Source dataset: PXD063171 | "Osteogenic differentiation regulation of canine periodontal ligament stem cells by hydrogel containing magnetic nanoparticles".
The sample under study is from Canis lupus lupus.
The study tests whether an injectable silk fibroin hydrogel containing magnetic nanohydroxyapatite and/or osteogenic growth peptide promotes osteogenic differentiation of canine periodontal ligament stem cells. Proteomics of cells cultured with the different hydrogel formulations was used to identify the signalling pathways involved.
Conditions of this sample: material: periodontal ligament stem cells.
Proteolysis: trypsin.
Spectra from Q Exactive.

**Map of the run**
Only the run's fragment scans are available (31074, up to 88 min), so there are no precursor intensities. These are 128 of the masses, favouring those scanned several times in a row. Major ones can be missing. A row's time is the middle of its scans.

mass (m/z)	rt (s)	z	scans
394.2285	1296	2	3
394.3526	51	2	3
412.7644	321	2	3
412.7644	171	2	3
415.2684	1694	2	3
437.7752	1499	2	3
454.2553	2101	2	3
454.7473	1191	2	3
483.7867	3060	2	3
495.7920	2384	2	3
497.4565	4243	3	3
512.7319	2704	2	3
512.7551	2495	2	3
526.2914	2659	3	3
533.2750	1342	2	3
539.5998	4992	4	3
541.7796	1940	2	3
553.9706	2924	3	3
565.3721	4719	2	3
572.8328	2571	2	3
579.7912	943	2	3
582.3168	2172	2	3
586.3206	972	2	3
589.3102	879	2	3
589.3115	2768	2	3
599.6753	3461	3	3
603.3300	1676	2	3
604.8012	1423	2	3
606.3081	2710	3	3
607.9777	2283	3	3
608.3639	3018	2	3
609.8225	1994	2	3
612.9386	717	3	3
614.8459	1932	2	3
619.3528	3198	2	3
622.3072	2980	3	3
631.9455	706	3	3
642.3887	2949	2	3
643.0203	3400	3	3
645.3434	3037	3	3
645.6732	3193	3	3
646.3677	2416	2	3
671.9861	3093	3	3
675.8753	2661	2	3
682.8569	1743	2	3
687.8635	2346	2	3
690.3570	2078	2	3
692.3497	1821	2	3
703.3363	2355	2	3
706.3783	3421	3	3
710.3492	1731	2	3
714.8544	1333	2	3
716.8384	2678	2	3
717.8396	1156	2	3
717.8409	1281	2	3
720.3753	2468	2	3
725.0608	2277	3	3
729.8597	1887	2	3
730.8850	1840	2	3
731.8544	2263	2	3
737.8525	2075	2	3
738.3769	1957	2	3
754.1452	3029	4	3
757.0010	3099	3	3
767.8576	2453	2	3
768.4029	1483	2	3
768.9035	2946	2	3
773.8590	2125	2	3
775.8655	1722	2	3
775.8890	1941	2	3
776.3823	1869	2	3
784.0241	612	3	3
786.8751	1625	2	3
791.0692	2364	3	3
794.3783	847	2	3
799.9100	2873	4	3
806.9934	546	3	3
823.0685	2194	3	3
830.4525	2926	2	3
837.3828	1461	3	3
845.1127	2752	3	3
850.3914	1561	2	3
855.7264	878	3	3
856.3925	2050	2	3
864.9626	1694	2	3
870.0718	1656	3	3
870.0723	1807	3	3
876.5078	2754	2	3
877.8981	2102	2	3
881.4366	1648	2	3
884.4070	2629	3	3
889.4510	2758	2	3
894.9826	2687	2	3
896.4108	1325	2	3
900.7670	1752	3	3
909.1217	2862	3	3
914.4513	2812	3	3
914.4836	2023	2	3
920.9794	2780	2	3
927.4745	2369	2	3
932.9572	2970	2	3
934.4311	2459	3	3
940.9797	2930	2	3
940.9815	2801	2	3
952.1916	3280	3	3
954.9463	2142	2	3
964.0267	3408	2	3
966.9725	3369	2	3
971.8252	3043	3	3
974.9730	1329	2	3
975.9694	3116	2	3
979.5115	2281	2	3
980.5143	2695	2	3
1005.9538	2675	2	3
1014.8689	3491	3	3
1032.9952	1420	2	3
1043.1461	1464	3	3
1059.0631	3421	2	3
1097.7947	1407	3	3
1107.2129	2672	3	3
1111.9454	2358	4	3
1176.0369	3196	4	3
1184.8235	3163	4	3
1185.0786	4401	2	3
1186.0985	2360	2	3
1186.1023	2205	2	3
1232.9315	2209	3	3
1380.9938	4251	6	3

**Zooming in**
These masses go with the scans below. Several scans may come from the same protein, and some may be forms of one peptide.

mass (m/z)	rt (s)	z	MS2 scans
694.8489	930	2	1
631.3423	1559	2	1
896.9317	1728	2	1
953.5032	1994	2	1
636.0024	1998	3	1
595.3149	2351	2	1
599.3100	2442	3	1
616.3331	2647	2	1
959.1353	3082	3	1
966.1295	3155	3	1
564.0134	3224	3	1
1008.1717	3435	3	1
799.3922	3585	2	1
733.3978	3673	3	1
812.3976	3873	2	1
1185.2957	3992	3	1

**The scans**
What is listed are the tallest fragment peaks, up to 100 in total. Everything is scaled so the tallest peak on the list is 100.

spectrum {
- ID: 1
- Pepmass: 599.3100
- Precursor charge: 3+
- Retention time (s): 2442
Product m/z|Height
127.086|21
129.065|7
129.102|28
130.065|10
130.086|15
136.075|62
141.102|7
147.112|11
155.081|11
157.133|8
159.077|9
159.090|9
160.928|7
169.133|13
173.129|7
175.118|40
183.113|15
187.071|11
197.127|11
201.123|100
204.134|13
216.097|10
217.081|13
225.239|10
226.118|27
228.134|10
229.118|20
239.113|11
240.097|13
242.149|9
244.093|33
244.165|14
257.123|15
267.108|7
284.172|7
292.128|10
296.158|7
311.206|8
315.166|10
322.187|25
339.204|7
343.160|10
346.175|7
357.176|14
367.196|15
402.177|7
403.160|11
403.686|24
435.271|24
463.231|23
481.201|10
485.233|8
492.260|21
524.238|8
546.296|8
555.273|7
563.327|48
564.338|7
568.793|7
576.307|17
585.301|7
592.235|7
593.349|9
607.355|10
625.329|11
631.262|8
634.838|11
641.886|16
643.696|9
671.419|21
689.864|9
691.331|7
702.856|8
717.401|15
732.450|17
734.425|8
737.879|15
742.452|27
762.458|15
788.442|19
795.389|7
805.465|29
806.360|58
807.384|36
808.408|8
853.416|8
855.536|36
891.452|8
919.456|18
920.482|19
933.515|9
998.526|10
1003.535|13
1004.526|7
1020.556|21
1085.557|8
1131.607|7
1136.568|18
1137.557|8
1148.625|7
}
Explained peaks: 175.118 -> y1 +R | 322.187 -> y2 +F | 435.271 -> y3 +L | 563.327 -> y4 +Q | 734.425 -> y5 +K(carb) | 805.465 -> y6 +A | 933.515 -> y7 +Q | 1020.556 -> y8 +S | 1148.625 -> y9 +Q | 229.118 -> b2 +DL | 357.176 -> b3 +Q | 485.233 -> b4 +Q | 546.296 -> y4-NH3 | 717.401 -> y5-NH3 | 788.442 -> y6-NH3 | 1003.535 -> y8-NH3 | 631.262 -> b5-NH3 | 201.123 -> a2 | 136.075 -> immonium Y
Potential peptides: {"DLQQYQSQAK(carb)QLFR": "90%"}

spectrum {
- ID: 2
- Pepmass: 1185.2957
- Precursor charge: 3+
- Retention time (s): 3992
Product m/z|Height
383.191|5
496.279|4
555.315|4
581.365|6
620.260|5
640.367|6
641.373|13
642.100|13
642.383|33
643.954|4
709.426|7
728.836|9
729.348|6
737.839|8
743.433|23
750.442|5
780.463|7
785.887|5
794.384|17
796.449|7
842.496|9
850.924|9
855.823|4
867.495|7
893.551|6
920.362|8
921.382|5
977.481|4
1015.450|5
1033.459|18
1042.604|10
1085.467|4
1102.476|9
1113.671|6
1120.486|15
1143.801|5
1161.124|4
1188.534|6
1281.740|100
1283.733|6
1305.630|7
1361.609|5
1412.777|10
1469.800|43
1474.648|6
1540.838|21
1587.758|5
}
Explained peaks: 642.383 -> y6 | 743.433 -> y7 +T | 842.496 -> y8 +V | 1042.604 -> y10 +SL | 1281.740 -> y13 +PAA | 641.373 -> y13 2+ | 1412.777 -> y14 +M | 1469.800 -> y15 +G | 1540.838 -> y16 +A | 620.260 -> b6 | 920.362 -> b9 +DGQ | 1033.459 -> b10 +I | 1120.486 -> b11 +S | 1361.609 -> b14 +PGS | 1587.758 -> b16 +LL | 1015.450 -> b10-H2O | 1102.476 -> b11-H2O | 383.191 -> internal-PADV | 496.279 -> internal-PADVI | 581.365 -> internal-PGSLLL
Potential peptides: {"ASFANEDGQISPGSLLLAGAIAGMPAASLVTPADVIK isolated at M+1": "90%"}

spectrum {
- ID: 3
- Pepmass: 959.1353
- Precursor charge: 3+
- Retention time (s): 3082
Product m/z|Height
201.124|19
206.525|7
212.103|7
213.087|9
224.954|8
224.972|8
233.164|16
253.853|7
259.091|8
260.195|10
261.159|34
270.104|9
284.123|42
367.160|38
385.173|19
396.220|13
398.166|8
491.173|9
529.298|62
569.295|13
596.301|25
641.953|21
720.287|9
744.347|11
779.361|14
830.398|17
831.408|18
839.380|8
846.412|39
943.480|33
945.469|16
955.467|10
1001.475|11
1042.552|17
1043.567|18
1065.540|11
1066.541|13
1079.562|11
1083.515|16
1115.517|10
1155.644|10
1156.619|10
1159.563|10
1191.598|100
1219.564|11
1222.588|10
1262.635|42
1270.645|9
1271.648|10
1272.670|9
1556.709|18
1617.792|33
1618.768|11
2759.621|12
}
Explained peaks: no assignments
Potential peptides: none found

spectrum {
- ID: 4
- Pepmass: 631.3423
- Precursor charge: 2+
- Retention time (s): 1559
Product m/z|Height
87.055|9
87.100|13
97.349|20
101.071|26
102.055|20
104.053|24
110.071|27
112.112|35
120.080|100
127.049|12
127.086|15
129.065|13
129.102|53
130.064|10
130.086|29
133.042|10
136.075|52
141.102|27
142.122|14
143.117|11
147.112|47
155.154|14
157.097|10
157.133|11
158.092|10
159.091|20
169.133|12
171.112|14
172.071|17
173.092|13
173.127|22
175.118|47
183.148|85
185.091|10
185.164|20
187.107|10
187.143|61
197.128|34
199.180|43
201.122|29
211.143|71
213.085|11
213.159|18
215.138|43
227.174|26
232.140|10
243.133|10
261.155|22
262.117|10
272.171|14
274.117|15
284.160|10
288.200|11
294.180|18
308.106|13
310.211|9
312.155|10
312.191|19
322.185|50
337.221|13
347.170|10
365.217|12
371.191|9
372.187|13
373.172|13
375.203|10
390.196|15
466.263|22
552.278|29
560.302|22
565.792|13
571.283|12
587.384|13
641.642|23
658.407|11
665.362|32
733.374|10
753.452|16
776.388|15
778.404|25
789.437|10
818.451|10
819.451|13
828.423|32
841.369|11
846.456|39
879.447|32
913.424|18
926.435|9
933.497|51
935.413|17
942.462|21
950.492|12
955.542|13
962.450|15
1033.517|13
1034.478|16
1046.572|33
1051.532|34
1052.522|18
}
Explained peaks: 147.112 -> y1 +K | 261.155 -> y2 +N | 390.196 -> y3 +E | 560.302 -> y5 +GI | 778.404 -> y7 +FA | 879.447 -> y8 +T | 950.492 -> y9 +A | 1051.532 -> y10 +T | 211.143 -> b2 +(+26)-LA | 312.191 -> b3 +T | 129.102 -> y1-H2O | 130.086 -> y1-NH3 | 372.187 -> y3-H2O | 373.172 -> y3-NH3 | 1033.517 -> y10-H2O | 294.180 -> b3-H2O | 365.217 -> b4-H2O | 466.263 -> b5-H2O | 112.112 -> a1 | 183.148 -> a2 | 371.191 -> internal-AGIE | 87.055 -> immonium N | 102.055 -> immonium E | 120.080 -> immonium F
Potential peptides: {"(+26)-LATATFAGIENK": "85%"}

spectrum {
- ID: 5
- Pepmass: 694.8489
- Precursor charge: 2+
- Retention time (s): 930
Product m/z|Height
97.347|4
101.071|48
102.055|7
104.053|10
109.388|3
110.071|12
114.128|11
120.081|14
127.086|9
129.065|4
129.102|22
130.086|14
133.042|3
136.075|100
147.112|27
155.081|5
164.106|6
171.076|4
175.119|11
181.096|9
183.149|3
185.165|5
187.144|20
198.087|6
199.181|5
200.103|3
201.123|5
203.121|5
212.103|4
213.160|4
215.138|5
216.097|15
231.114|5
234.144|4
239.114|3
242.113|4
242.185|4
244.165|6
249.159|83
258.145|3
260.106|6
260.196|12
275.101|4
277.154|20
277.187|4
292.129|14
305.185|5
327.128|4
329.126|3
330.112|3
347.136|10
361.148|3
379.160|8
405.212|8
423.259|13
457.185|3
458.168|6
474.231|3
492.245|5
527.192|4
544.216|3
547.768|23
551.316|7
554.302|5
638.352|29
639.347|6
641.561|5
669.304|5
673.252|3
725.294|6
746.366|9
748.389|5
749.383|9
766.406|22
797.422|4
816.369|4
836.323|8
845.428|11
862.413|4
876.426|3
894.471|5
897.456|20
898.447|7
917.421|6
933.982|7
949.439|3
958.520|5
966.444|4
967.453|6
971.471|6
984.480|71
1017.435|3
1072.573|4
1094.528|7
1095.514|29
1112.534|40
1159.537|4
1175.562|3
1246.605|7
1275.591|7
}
Explained peaks: 147.112 -> y1 +K | 260.196 -> y2 +L | 423.259 -> y3 +Y | 551.316 -> y4 +Q | 638.352 -> y5 +S | 766.406 -> y6 +Q | 897.456 -> y7 +M | 984.480 -> y8 +S | 1112.534 -> y9 +Q | 1275.591 -> y10 +Y | 277.154 -> b2 +LY | 405.212 -> b3 +Q | 492.245 -> b4 +S | 966.444 -> b8 | 129.102 -> y1-H2O | 130.086 -> y1-NH3 | 242.185 -> y2-H2O | 748.389 -> y6-H2O | 749.383 -> y6-NH3 | 967.453 -> y8-NH3 | 1094.528 -> y9-H2O | 1095.514 -> y9-NH3 | 547.768 -> y9-H2O 2+ | 474.231 -> b4-H2O | 249.159 -> a2 | 198.087 -> internal-QS-H2O | 216.097 -> internal-QS | 260.106 -> internal-MQ | 292.129 -> internal-YQ | 329.126 -> internal-QSM-H2O | 347.136 -> internal-QSM | 361.148 -> internal-YQS-H2O | 379.160 -> internal-YQS | 101.071 -> immonium Q | 104.053 -> immonium M | 136.075 -> immonium Y
Potential peptides: {"LYQSMQSQYLK": "99%"}

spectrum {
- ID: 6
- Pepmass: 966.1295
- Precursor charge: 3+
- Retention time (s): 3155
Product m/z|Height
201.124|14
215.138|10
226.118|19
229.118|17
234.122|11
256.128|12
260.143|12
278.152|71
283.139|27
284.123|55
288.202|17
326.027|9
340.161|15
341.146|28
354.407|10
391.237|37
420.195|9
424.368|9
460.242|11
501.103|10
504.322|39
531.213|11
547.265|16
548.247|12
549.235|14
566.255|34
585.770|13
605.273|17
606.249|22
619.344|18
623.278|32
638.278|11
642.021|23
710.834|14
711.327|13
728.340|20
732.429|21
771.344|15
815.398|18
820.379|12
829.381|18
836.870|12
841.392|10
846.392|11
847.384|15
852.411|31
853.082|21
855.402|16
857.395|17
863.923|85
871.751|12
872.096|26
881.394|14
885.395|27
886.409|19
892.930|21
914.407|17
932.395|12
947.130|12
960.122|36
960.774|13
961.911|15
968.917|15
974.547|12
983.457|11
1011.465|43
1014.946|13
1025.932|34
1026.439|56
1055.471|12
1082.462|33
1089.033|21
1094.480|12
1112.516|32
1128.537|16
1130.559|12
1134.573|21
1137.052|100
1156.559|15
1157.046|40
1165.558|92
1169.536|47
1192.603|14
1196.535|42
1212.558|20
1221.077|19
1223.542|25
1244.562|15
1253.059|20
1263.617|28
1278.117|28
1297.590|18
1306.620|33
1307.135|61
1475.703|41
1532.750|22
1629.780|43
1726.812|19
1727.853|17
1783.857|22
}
Explained peaks: 278.152 -> y2 +MK | 391.237 -> y3 +I | 504.322 -> y4 +I | 619.344 -> y5 +D | 732.429 -> y6 +L | 974.547 -> y8 +EI | 1134.573 -> y9 +C(cam) | 1263.617 -> y10 +E | 1475.703 -> y12 +PD | 1532.750 -> y13 +G | 1629.780 -> y14 +P | 815.398 -> y14 2+ | 1726.812 -> y15 +P | 863.923 -> y15 2+ | 1783.857 -> y16 +G | 1137.052 -> y21 2+ | 1165.558 -> y22 2+ +G | 1278.117 -> y24 2+ +PQ | 1306.620 -> y25 2+ +G | 284.123 -> b3 +GPE | 341.146 -> b4 +G | 566.255 -> b6 +PQ | 623.278 -> b7 +G | 1011.465 -> b11 | 1112.516 -> b12 +T | 1169.536 -> b13 +G | 710.834 -> b16 2+ +PPG | 881.394 -> b19 2+ +PDE | 1025.932 -> b21 2+ +C(cam)E | 1082.462 -> b22 2+ +I | 1196.535 -> b24 2+ +LD | 1253.059 -> b25 2+ +I | 260.143 -> y2-H2O | 855.402 -> y15-NH3 2+ | 1128.537 -> y21-NH3 2+ | 1156.559 -> y22-H2O 2+ | 1157.046 -> y22-NH3 2+ | 1221.077 -> y23-NH3 2+ | 420.195 -> b5-H2O | 548.247 -> b6-H2O | 549.235 -> b6-NH3 | 605.273 -> b7-H2O | 606.249 -> b7-NH3 | 1244.562 -> b25-NH3 2+ | 256.128 -> a3 | 960.122 -> parent-NH3 3+ | 201.124 -> internal-LD-CO | 226.118 -> internal-PQ | 229.118 -> internal-LD | 283.139 -> internal-GPQ | 340.161 -> internal-GPQG | 547.265 -> internal-PPGHTG | 1026.439 -> b21 2+ isotope
Potential peptides: {"GPEGPQGPPGHTGPPGPDEC(cam)EILDIIMK isolated at M+1": "98%"}

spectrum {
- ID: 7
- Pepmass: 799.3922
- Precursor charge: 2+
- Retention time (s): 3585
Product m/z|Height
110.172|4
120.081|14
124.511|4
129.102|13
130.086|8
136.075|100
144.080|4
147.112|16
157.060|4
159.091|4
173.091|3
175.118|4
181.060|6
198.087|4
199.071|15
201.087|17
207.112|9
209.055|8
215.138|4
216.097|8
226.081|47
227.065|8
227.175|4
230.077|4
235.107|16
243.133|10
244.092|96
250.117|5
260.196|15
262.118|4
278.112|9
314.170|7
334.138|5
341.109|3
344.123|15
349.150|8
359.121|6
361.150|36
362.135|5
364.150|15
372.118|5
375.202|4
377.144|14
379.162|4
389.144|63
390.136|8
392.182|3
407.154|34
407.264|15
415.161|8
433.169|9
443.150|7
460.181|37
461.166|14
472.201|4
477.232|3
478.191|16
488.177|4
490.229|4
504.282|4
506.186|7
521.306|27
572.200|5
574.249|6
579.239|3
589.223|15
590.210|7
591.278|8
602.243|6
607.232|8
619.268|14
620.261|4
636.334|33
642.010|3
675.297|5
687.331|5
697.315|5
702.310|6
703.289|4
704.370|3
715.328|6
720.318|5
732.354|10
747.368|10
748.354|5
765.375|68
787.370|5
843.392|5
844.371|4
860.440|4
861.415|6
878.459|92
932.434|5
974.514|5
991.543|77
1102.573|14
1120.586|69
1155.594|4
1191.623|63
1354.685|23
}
Explained peaks: 147.112 -> y1 +K | 260.196 -> y2 +L | 407.264 -> y3 +F | 521.306 -> y4 +N | 636.334 -> y5 +D | 765.375 -> y6 +E | 878.459 -> y7 +L | 991.543 -> y8 +L | 1120.586 -> y9 +E | 1191.623 -> y10 +A | 1354.685 -> y11 +Y | 244.092 -> b2 +EN | 407.154 -> b3 +Y | 478.191 -> b4 +A | 607.232 -> b5 +E | 720.318 -> b6 +L | 129.102 -> y1-H2O | 130.086 -> y1-NH3 | 504.282 -> y4-NH3 | 747.368 -> y6-H2O | 748.354 -> y6-NH3 | 860.440 -> y7-H2O | 974.514 -> y8-NH3 | 1102.573 -> y9-H2O | 226.081 -> b2-H2O | 227.065 -> b2-NH3 | 389.144 -> b3-H2O | 460.181 -> b4-H2O | 461.166 -> b4-NH3 | 589.223 -> b5-H2O | 590.210 -> b5-NH3 | 702.310 -> b6-H2O | 703.289 -> b6-NH3 | 216.097 -> a2 | 379.162 -> a3 | 579.239 -> a5 | 173.091 -> internal-AE-CO | 201.087 -> internal-AE | 207.112 -> internal-YA-CO | 215.138 -> internal-EL-CO | 227.175 -> internal-LL | 230.077 -> internal-DN | 235.107 -> internal-YA | 243.133 -> internal-EL | 250.117 -> internal-NY-CO | 262.118 -> internal-NF | 278.112 -> internal-NY | 314.170 -> internal-AEL | 341.109 -> internal-EDN-H2O | 349.150 -> internal-NYA | 359.121 -> internal-EDN | 364.150 -> internal-YAE | 375.202 -> internal-NFL | 377.144 -> internal-DNF | 472.201 -> internal-LEDN | 477.232 -> internal-YAEL | 490.229 -> internal-DNFL | 506.186 -> internal-EDNF | 120.081 -> immonium F | 136.075 -> immonium Y
Potential peptides: {"ENYAELLEDNFLK": "99%"}

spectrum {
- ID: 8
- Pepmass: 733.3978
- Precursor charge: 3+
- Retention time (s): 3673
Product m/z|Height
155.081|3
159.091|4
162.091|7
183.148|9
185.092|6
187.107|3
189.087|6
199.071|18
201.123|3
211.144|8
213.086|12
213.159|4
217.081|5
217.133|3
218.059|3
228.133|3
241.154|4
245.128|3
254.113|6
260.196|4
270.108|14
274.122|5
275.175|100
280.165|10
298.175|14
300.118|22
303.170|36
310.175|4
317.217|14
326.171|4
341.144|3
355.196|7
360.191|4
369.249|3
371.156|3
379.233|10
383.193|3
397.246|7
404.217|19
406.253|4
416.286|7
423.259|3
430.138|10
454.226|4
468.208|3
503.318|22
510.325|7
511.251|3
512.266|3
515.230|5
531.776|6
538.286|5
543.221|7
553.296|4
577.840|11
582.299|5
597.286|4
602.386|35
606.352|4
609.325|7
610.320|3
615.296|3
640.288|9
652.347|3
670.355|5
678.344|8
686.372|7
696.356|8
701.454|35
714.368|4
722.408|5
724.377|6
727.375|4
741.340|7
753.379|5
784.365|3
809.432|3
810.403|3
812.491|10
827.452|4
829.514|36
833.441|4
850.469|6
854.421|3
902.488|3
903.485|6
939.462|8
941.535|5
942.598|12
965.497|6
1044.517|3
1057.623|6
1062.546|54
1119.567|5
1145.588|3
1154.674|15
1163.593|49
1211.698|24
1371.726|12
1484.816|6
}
Explained peaks: 260.196 -> y2 +IK | 317.217 -> y3 +G | 416.286 -> y4 +V | 503.318 -> y5 +S | 602.386 -> y6 +V | 701.454 -> y7 +V | 829.514 -> y8 +Q | 942.598 -> y9 +I | 1057.623 -> y10 +D | 1154.674 -> y11 +P | 577.840 -> y11 2+ | 1211.698 -> y12 +G | 606.352 -> y12 2+ | 1371.726 -> y13 +C(cam) | 686.372 -> y13 2+ | 1484.816 -> y14 +L | 217.081 -> b2 +DT | 615.296 -> b6 | 714.368 -> b7 +V | 827.452 -> b8 +L | 812.491 -> y8-NH3 | 406.253 -> y8-H2O 2+ | 199.071 -> b2-H2O | 300.118 -> b3-H2O | 597.286 -> b6-H2O | 696.356 -> b7-H2O | 809.432 -> b8-H2O | 189.087 -> a2 | 270.108 -> internal-GPD | 280.165 -> internal-PLS-H2O | 298.175 -> internal-PLS | 326.171 -> internal-PDI | 383.193 -> internal-GPDI | 397.246 -> internal-PLSV | 430.138 -> internal-C(cam)GPD | 454.226 -> internal-PDIQ | 510.325 -> internal-PLSVL | 553.296 -> internal-PDIQV | 670.355 -> internal-PLSVLC(cam)
Potential peptides: {"DTTPLSVLC(cam)GPDIQVVSVGIK": "99%"}

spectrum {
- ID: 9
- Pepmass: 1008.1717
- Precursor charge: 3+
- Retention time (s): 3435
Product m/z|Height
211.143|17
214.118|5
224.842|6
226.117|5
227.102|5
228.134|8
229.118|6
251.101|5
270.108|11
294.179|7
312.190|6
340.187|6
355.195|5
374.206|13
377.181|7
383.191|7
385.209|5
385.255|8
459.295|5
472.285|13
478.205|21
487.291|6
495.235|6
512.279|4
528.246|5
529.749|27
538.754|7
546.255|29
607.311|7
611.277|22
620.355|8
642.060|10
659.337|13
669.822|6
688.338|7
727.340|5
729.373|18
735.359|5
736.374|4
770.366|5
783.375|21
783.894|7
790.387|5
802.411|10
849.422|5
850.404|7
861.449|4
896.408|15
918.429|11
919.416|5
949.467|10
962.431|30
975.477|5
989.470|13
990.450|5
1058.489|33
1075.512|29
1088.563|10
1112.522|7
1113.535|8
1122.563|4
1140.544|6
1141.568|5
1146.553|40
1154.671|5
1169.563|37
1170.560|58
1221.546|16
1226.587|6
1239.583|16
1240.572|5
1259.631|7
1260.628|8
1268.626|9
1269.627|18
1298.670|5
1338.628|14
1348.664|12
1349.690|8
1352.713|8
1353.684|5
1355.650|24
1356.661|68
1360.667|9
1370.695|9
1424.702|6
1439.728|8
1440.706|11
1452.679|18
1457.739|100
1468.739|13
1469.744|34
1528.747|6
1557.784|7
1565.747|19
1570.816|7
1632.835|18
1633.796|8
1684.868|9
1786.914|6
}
Explained peaks: 385.255 -> y3 +PLR | 472.285 -> y4 +S | 802.411 -> y7 +NTD | 962.431 -> y8 +C(cam) | 1075.512 -> y9 +L | 1146.553 -> y10 +A | 1259.631 -> y11 +I | 1360.667 -> y12 +T | 1457.739 -> y13 +P | 729.373 -> y13 2+ | 1570.816 -> y14 +L | 1684.868 -> y15 +N | 478.205 -> b4 | 688.338 -> b6 +PL | 918.429 -> b8 +TE | 989.470 -> b9 +A | 495.235 -> b9 2+ | 538.754 -> b10 2+ +S | 1239.583 -> b11 +Y | 1338.628 -> b12 +V | 669.822 -> b12 2+ | 1452.679 -> b13 +N | 1565.747 -> b14 +L | 783.375 -> b14 2+ | 1424.702 -> b26 2+ | 228.134 -> y4-NH3 2+ | 1439.728 -> y13-H2O | 1440.706 -> y13-NH3 | 1058.489 -> b10-H2O | 529.749 -> b10-H2O 2+ | 1221.546 -> b11-H2O | 611.277 -> b11-H2O 2+ | 211.143 -> internal-PL | 214.118 -> internal-VN | 226.117 -> internal-QP | 251.101 -> internal-SY | 294.179 -> internal-PLT-H2O | 312.190 -> internal-PLT | 377.181 -> internal-YVN | 1260.628 -> y11 isotope
Potential peptides: {"(+26)-ADHQPLTEASYVNLPTIALC(cam)NTDSPLR": "40%"}

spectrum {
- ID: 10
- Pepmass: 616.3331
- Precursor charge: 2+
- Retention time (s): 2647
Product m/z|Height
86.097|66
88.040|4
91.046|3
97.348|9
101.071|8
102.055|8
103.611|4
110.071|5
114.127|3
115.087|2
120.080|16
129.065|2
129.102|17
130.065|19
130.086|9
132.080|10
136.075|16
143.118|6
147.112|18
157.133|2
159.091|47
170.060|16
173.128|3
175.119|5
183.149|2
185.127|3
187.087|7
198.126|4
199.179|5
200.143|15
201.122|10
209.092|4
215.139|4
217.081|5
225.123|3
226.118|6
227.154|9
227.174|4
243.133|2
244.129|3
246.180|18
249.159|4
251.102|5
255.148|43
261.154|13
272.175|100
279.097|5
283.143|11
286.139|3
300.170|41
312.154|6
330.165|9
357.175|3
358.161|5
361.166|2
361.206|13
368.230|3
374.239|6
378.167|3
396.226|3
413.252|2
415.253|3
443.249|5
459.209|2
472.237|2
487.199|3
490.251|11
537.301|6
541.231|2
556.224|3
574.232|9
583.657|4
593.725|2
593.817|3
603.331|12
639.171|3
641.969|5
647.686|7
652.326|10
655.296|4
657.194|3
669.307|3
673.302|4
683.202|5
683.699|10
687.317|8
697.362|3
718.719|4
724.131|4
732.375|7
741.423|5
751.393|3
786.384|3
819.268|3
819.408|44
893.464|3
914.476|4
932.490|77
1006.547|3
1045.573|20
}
Explained peaks: 147.112 -> y1 +K | 246.180 -> y2 +V | 361.206 -> y3 +D | 490.251 -> y4 +E | 603.331 -> y5 +I | 732.375 -> y6 +E | 819.408 -> y7 +S | 932.490 -> y8 +L | 1045.573 -> y9 +L | 300.170 -> b2 +WL | 413.252 -> b3 +L | 129.102 -> y1-H2O | 130.086 -> y1-NH3 | 472.237 -> y4-H2O | 914.476 -> y8-H2O | 272.175 -> a2 | 173.128 -> internal-LS-CO | 199.179 -> internal-LL-CO | 201.122 -> internal-LS | 215.139 -> internal-EI-CO | 217.081 -> internal-SE | 225.123 -> internal-EI-H2O | 227.174 -> internal-LL | 243.133 -> internal-EI | 312.154 -> internal-LSE-H2O | 330.165 -> internal-LSE | 358.161 -> internal-IED | 443.249 -> internal-LLSE | 459.209 -> internal-SEIE | 487.199 -> internal-EIED | 86.097 -> immonium L/I | 88.040 -> immonium D | 102.055 -> immonium E | 159.091 -> immonium W
Potential peptides: {"WLLSEIEDVK": "99%"}

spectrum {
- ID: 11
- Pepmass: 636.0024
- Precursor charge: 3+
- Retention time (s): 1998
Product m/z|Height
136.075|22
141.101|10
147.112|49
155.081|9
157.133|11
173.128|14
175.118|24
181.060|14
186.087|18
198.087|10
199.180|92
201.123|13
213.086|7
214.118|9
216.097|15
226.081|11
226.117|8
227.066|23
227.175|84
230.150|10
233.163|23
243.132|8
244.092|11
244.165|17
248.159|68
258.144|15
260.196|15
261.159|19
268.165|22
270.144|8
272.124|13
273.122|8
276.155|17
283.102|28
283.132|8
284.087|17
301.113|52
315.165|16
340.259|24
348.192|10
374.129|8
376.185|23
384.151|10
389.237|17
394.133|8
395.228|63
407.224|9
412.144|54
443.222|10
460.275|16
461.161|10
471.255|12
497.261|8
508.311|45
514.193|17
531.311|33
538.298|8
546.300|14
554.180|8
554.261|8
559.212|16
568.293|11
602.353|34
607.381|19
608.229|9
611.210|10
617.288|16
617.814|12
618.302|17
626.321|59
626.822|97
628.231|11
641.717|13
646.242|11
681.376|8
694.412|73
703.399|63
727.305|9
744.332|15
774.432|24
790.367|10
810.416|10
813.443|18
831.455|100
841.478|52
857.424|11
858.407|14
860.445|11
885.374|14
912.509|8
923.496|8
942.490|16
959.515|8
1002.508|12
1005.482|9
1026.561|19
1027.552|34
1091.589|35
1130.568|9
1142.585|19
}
Explained peaks: 147.112 -> y1 +K | 276.155 -> y2 +E | 389.237 -> y3 +I | 460.275 -> y4 +A | 531.311 -> y5 +A | 602.353 -> y6 +A | 703.399 -> y7 +T | 774.432 -> y8 +A | 831.455 -> y9 +G | 959.515 -> y10 +Q | 227.175 -> b2 +LL | 340.259 -> b3 +L | 860.445 -> b8 | 258.144 -> y2-H2O | 813.443 -> y9-H2O | 407.224 -> y9-H2O 2+ | 942.490 -> y10-NH3 | 471.255 -> y10-H2O 2+ | 1142.585 -> y12-H2O | 199.180 -> a2 | 214.118 -> internal-AAA | 315.165 -> internal-ATAA | 348.192 -> internal-LFS | 374.129 -> internal-SDGN
Potential peptides: {"LLLFSDGNSQGATAAAIEK": "99%"}
Further peaks fit a co-eluting peptide: ISSVQSIVPALEIANAHR (3+), giving 175.118 -> y1 | 201.123 -> b2 | 568.293 -> y5 | 681.376 -> y6 | 810.416 -> y7 | 1091.589 -> y10

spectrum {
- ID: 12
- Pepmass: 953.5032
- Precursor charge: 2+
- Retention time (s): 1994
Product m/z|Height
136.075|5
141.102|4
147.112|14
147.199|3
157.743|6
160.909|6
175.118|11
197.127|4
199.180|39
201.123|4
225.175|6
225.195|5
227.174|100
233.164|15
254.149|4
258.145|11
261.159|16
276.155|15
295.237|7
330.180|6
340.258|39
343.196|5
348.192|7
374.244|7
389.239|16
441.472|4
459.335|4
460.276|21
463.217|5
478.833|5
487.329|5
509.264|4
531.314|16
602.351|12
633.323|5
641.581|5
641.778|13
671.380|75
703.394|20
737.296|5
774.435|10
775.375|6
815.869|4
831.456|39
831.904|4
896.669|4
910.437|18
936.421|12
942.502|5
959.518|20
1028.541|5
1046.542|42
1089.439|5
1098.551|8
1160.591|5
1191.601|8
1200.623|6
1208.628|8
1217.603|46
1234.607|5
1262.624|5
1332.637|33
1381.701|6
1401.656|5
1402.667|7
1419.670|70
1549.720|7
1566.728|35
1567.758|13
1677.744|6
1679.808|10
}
Same neutral mass as scan 11, in a different charge state and at about the same time. Shared peaks include that scan's y3, y4, y5, y6, y7, y8, y9 and y10.
Explained peaks: 147.112 -> y1 +K | 276.155 -> y2 +E | 389.239 -> y3 +I | 460.276 -> y4 +A | 531.314 -> y5 +A | 602.351 -> y6 +A | 703.394 -> y7 +T | 774.435 -> y8 +A | 831.456 -> y9 +G | 959.518 -> y10 +Q | 1046.542 -> y11 +S | 1160.591 -> y12 +N | 1217.603 -> y13 +G | 1332.637 -> y14 +D | 1419.670 -> y15 +S | 1566.728 -> y16 +F | 1679.808 -> y17 +L | 227.174 -> b2 +LL | 340.258 -> b3 +L | 487.329 -> b4 +F | 258.145 -> y2-H2O | 942.502 -> y10-NH3 | 1028.541 -> y11-H2O | 1401.656 -> y15-H2O | 1549.720 -> y16-NH3 | 831.904 -> y17-NH3 2+ | 671.380 -> b6-H2O | 199.180 -> a2 | 459.335 -> a4 | 233.164 -> internal-LF-CO | 261.159 -> internal-LF | 330.180 -> internal-LFS-H2O | 348.192 -> internal-LFS | 374.244 -> internal-LLF | 463.217 -> internal-LFSD | 1402.667 -> y15-H2O isotope
Potential peptides: {"LLLFSDGNSQGATAAAIEK": "99%"}

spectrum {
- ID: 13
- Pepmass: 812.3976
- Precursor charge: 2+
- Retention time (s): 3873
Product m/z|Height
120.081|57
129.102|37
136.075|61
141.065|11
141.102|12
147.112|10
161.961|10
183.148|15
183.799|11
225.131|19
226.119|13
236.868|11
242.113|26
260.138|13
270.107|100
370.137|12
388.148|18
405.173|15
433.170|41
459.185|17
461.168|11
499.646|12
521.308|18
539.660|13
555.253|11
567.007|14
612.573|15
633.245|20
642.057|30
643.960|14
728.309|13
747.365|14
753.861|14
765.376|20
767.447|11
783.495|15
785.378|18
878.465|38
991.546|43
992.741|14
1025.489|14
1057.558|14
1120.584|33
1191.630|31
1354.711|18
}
Against scan 7, the neutral mass is about 26.01 Da heavier. The peaks in common include scan 7's y1, y4, y6, y7, y8, y9 and y10. Shifted by that mass: that scan's b2 to 270.107, b3 to 433.170, b5 to 633.245.
Explained peaks: 147.112 -> y1 +K | 521.308 -> y4 +NFL | 765.376 -> y6 +ED | 878.465 -> y7 +L | 991.546 -> y8 +L | 1120.584 -> y9 +E | 1191.630 -> y10 +A | 270.107 -> b2 +(+26)-EN | 433.170 -> b3 +Y | 633.245 -> b5 +AE | 129.102 -> y1-H2O | 747.365 -> y6-H2O | 242.113 -> a2 | 405.173 -> a3 | 120.081 -> immonium F | 136.075 -> immonium Y
Potential peptides: {"(+26)-ENYAELLEDNFLK": "90%"}

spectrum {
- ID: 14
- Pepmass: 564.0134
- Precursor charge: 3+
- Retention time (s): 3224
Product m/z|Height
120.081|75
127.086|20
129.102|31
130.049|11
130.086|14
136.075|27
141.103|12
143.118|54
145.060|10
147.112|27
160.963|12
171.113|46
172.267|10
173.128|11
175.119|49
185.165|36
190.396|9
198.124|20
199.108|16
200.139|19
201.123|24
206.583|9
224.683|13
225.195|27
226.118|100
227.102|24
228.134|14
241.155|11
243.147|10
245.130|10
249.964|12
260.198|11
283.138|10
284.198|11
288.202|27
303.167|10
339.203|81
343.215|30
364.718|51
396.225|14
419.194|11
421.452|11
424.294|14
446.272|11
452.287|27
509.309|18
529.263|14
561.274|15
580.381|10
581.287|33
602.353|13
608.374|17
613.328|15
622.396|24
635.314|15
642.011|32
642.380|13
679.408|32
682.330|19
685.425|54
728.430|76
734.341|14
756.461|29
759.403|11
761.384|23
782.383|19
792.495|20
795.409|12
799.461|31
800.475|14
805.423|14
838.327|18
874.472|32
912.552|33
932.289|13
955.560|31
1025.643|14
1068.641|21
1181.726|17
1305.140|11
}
Explained peaks: 147.112 -> y1 +K | 260.198 -> y2 +I | 728.430 -> y6 | 364.718 -> y6 2+ | 799.461 -> y7 +A | 955.560 -> y9 +GV | 1068.641 -> y10 +I | 1181.726 -> y11 +L | 171.113 -> b2 +GL | 284.198 -> b3 +I | 509.309 -> b5 +PQ | 622.396 -> b6 +L | 792.495 -> b8 +IG | 129.102 -> y1-H2O | 130.086 -> y1-NH3 | 143.118 -> a2 | 228.134 -> internal-GVA | 339.203 -> internal-IPQ | 452.287 -> internal-LIPQ | 608.374 -> internal-PQLIGV
Potential peptides: {"GLIPQLIGVAPEK(carb)AIK": "60%", "GLLPQLLGVAPEK(carb)AIK": "25%"}

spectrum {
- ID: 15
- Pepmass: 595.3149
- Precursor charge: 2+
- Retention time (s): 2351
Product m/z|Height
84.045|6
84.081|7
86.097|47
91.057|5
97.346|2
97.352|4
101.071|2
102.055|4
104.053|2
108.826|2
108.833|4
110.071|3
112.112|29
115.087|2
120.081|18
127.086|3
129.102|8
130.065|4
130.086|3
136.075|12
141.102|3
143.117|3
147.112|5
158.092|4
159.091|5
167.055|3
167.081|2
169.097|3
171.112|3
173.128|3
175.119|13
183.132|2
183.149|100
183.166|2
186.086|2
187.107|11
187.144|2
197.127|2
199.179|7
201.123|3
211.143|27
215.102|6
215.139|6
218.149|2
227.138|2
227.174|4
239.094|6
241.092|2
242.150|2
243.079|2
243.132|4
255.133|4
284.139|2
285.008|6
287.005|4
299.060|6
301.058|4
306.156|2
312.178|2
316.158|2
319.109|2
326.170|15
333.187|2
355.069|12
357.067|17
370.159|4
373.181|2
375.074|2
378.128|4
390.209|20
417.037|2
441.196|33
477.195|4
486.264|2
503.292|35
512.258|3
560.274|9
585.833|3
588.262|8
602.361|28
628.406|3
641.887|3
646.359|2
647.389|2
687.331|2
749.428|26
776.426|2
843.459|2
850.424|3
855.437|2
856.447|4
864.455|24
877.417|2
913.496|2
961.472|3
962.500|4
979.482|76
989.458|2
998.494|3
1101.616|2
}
Explained peaks: 175.119 -> y1 +R | 333.187 -> y3 +SA | 390.209 -> y4 +G | 503.292 -> y5 +L | 602.361 -> y6 +V | 749.428 -> y7 +F | 864.455 -> y8 +D | 979.482 -> y9 +D | 211.143 -> b2 +(+26)-AL | 326.170 -> b3 +D | 441.196 -> b4 +D | 588.262 -> b5 +F | 687.331 -> b6 +V | 158.092 -> y1-NH3 | 316.158 -> y3-NH3 | 373.181 -> y4-NH3 | 486.264 -> y5-NH3 | 961.472 -> y9-H2O | 183.149 -> a2 | 143.117 -> internal-LG-CO | 171.112 -> internal-LG | 378.128 -> internal-DDF | 477.195 -> internal-DDFV | 86.097 -> immonium L/I | 120.081 -> immonium F
Potential peptides: {"(+26)-ALDDFVLGSAR": "85%"}

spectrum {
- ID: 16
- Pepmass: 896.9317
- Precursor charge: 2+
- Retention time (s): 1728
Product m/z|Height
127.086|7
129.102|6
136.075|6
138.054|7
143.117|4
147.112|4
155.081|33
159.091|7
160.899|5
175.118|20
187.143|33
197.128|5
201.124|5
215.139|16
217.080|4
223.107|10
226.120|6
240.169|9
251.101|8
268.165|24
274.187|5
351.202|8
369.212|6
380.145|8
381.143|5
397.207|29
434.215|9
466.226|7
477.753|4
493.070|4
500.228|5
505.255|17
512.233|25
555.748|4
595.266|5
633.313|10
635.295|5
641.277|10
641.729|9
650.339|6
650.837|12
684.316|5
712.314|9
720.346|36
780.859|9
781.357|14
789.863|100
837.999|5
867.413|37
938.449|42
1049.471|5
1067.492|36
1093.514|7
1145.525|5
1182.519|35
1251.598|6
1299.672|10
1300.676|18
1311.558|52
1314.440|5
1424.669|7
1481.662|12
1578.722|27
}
Explained peaks: 175.118 -> y1 +R | 274.187 -> y2 +V | 434.215 -> y3 +C(cam) | 505.255 -> y4 +A | 633.313 -> y5 +Q | 720.346 -> y6 +S | 867.413 -> y7 +F | 938.449 -> y8 +A | 1067.492 -> y9 +E | 1182.519 -> y10 +D | 1311.558 -> y11 +E | 1481.662 -> y13 +GI | 1578.722 -> y14 +P | 789.863 -> y14 2+ | 215.139 -> b2 +TL | 369.212 -> b4 +PG | 780.859 -> y14-H2O 2+ | 781.357 -> y14-NH3 2+ | 197.128 -> b2-H2O | 351.202 -> b4-H2O | 187.143 -> a2 | 127.086 -> internal-PG-CO | 155.081 -> internal-PG | 268.165 -> internal-LPG | 397.207 -> internal-PGIE | 512.233 -> internal-PGIED | 641.277 -> internal-PGIEDE
Potential peptides: {"TLPGIEDEAFSQAC(cam)VR": "99%"}

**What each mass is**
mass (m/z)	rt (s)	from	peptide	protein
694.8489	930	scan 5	LYQSMQSQYLK	CTSA
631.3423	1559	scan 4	(+26)-LATATFAGIENK	SLC25A12
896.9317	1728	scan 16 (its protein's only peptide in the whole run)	TLPGIEDEAFSQAC(cam)VR	GLIPR1 (rests on one peptide)
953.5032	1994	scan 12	LLLFSDGNSQGATAAAIEK	COL6A1
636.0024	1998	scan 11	LLLFSDGNSQGATAAAIEK	COL6A1
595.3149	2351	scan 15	(+26)-ALDDFVLGSAR	PRAF2
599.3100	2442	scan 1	DLQQYQSQAK(carb)QLFR	SEC22B
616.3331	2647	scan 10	WLLSEIEDVK	NDUFA9
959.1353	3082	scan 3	unknown	-
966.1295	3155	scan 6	GPEGPQGPPGHTGPPGPDEC(cam)EILDIIMK isolated at M+1	COL6A1
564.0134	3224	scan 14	GLIPQLIGVAPEK(carb)AIK (I or L uncertain)	SLC25A12
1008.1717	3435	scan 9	(+26)-ADHQPLTEASYVNLPTIALC(cam)NTDSPLR (only a guess)	40S ribosomal protein SA (A0A8C0REC0), if the peptide is right
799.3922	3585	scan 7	ENYAELLEDNFLK	COL6A1
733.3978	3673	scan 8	DTTPLSVLC(cam)GPDIQVVSVGIK	COL6A1
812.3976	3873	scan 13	(+26)-ENYAELLEDNFLK	COL6A1
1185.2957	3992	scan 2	ASFANEDGQISPGSLLLAGAIAGMPAASLVTPADVIK isolated at M+1	a variant or close relative of SLC25A12

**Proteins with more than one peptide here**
- Scans 2, 4 and 14: 3 peptides of Solute carrier family 25 member 12 (SLC25A12, A0A8C0TWK1) or of its close relatives.
- Scans 6, 7, 8, 11, 12 and 13: 4 peptides of Collagen alpha-1(VI) chain (COL6A1, A0A8C0Z1U8). These scans cover residues 574-601, 736-756, 789-801 and 937-955 of its 1026 residues.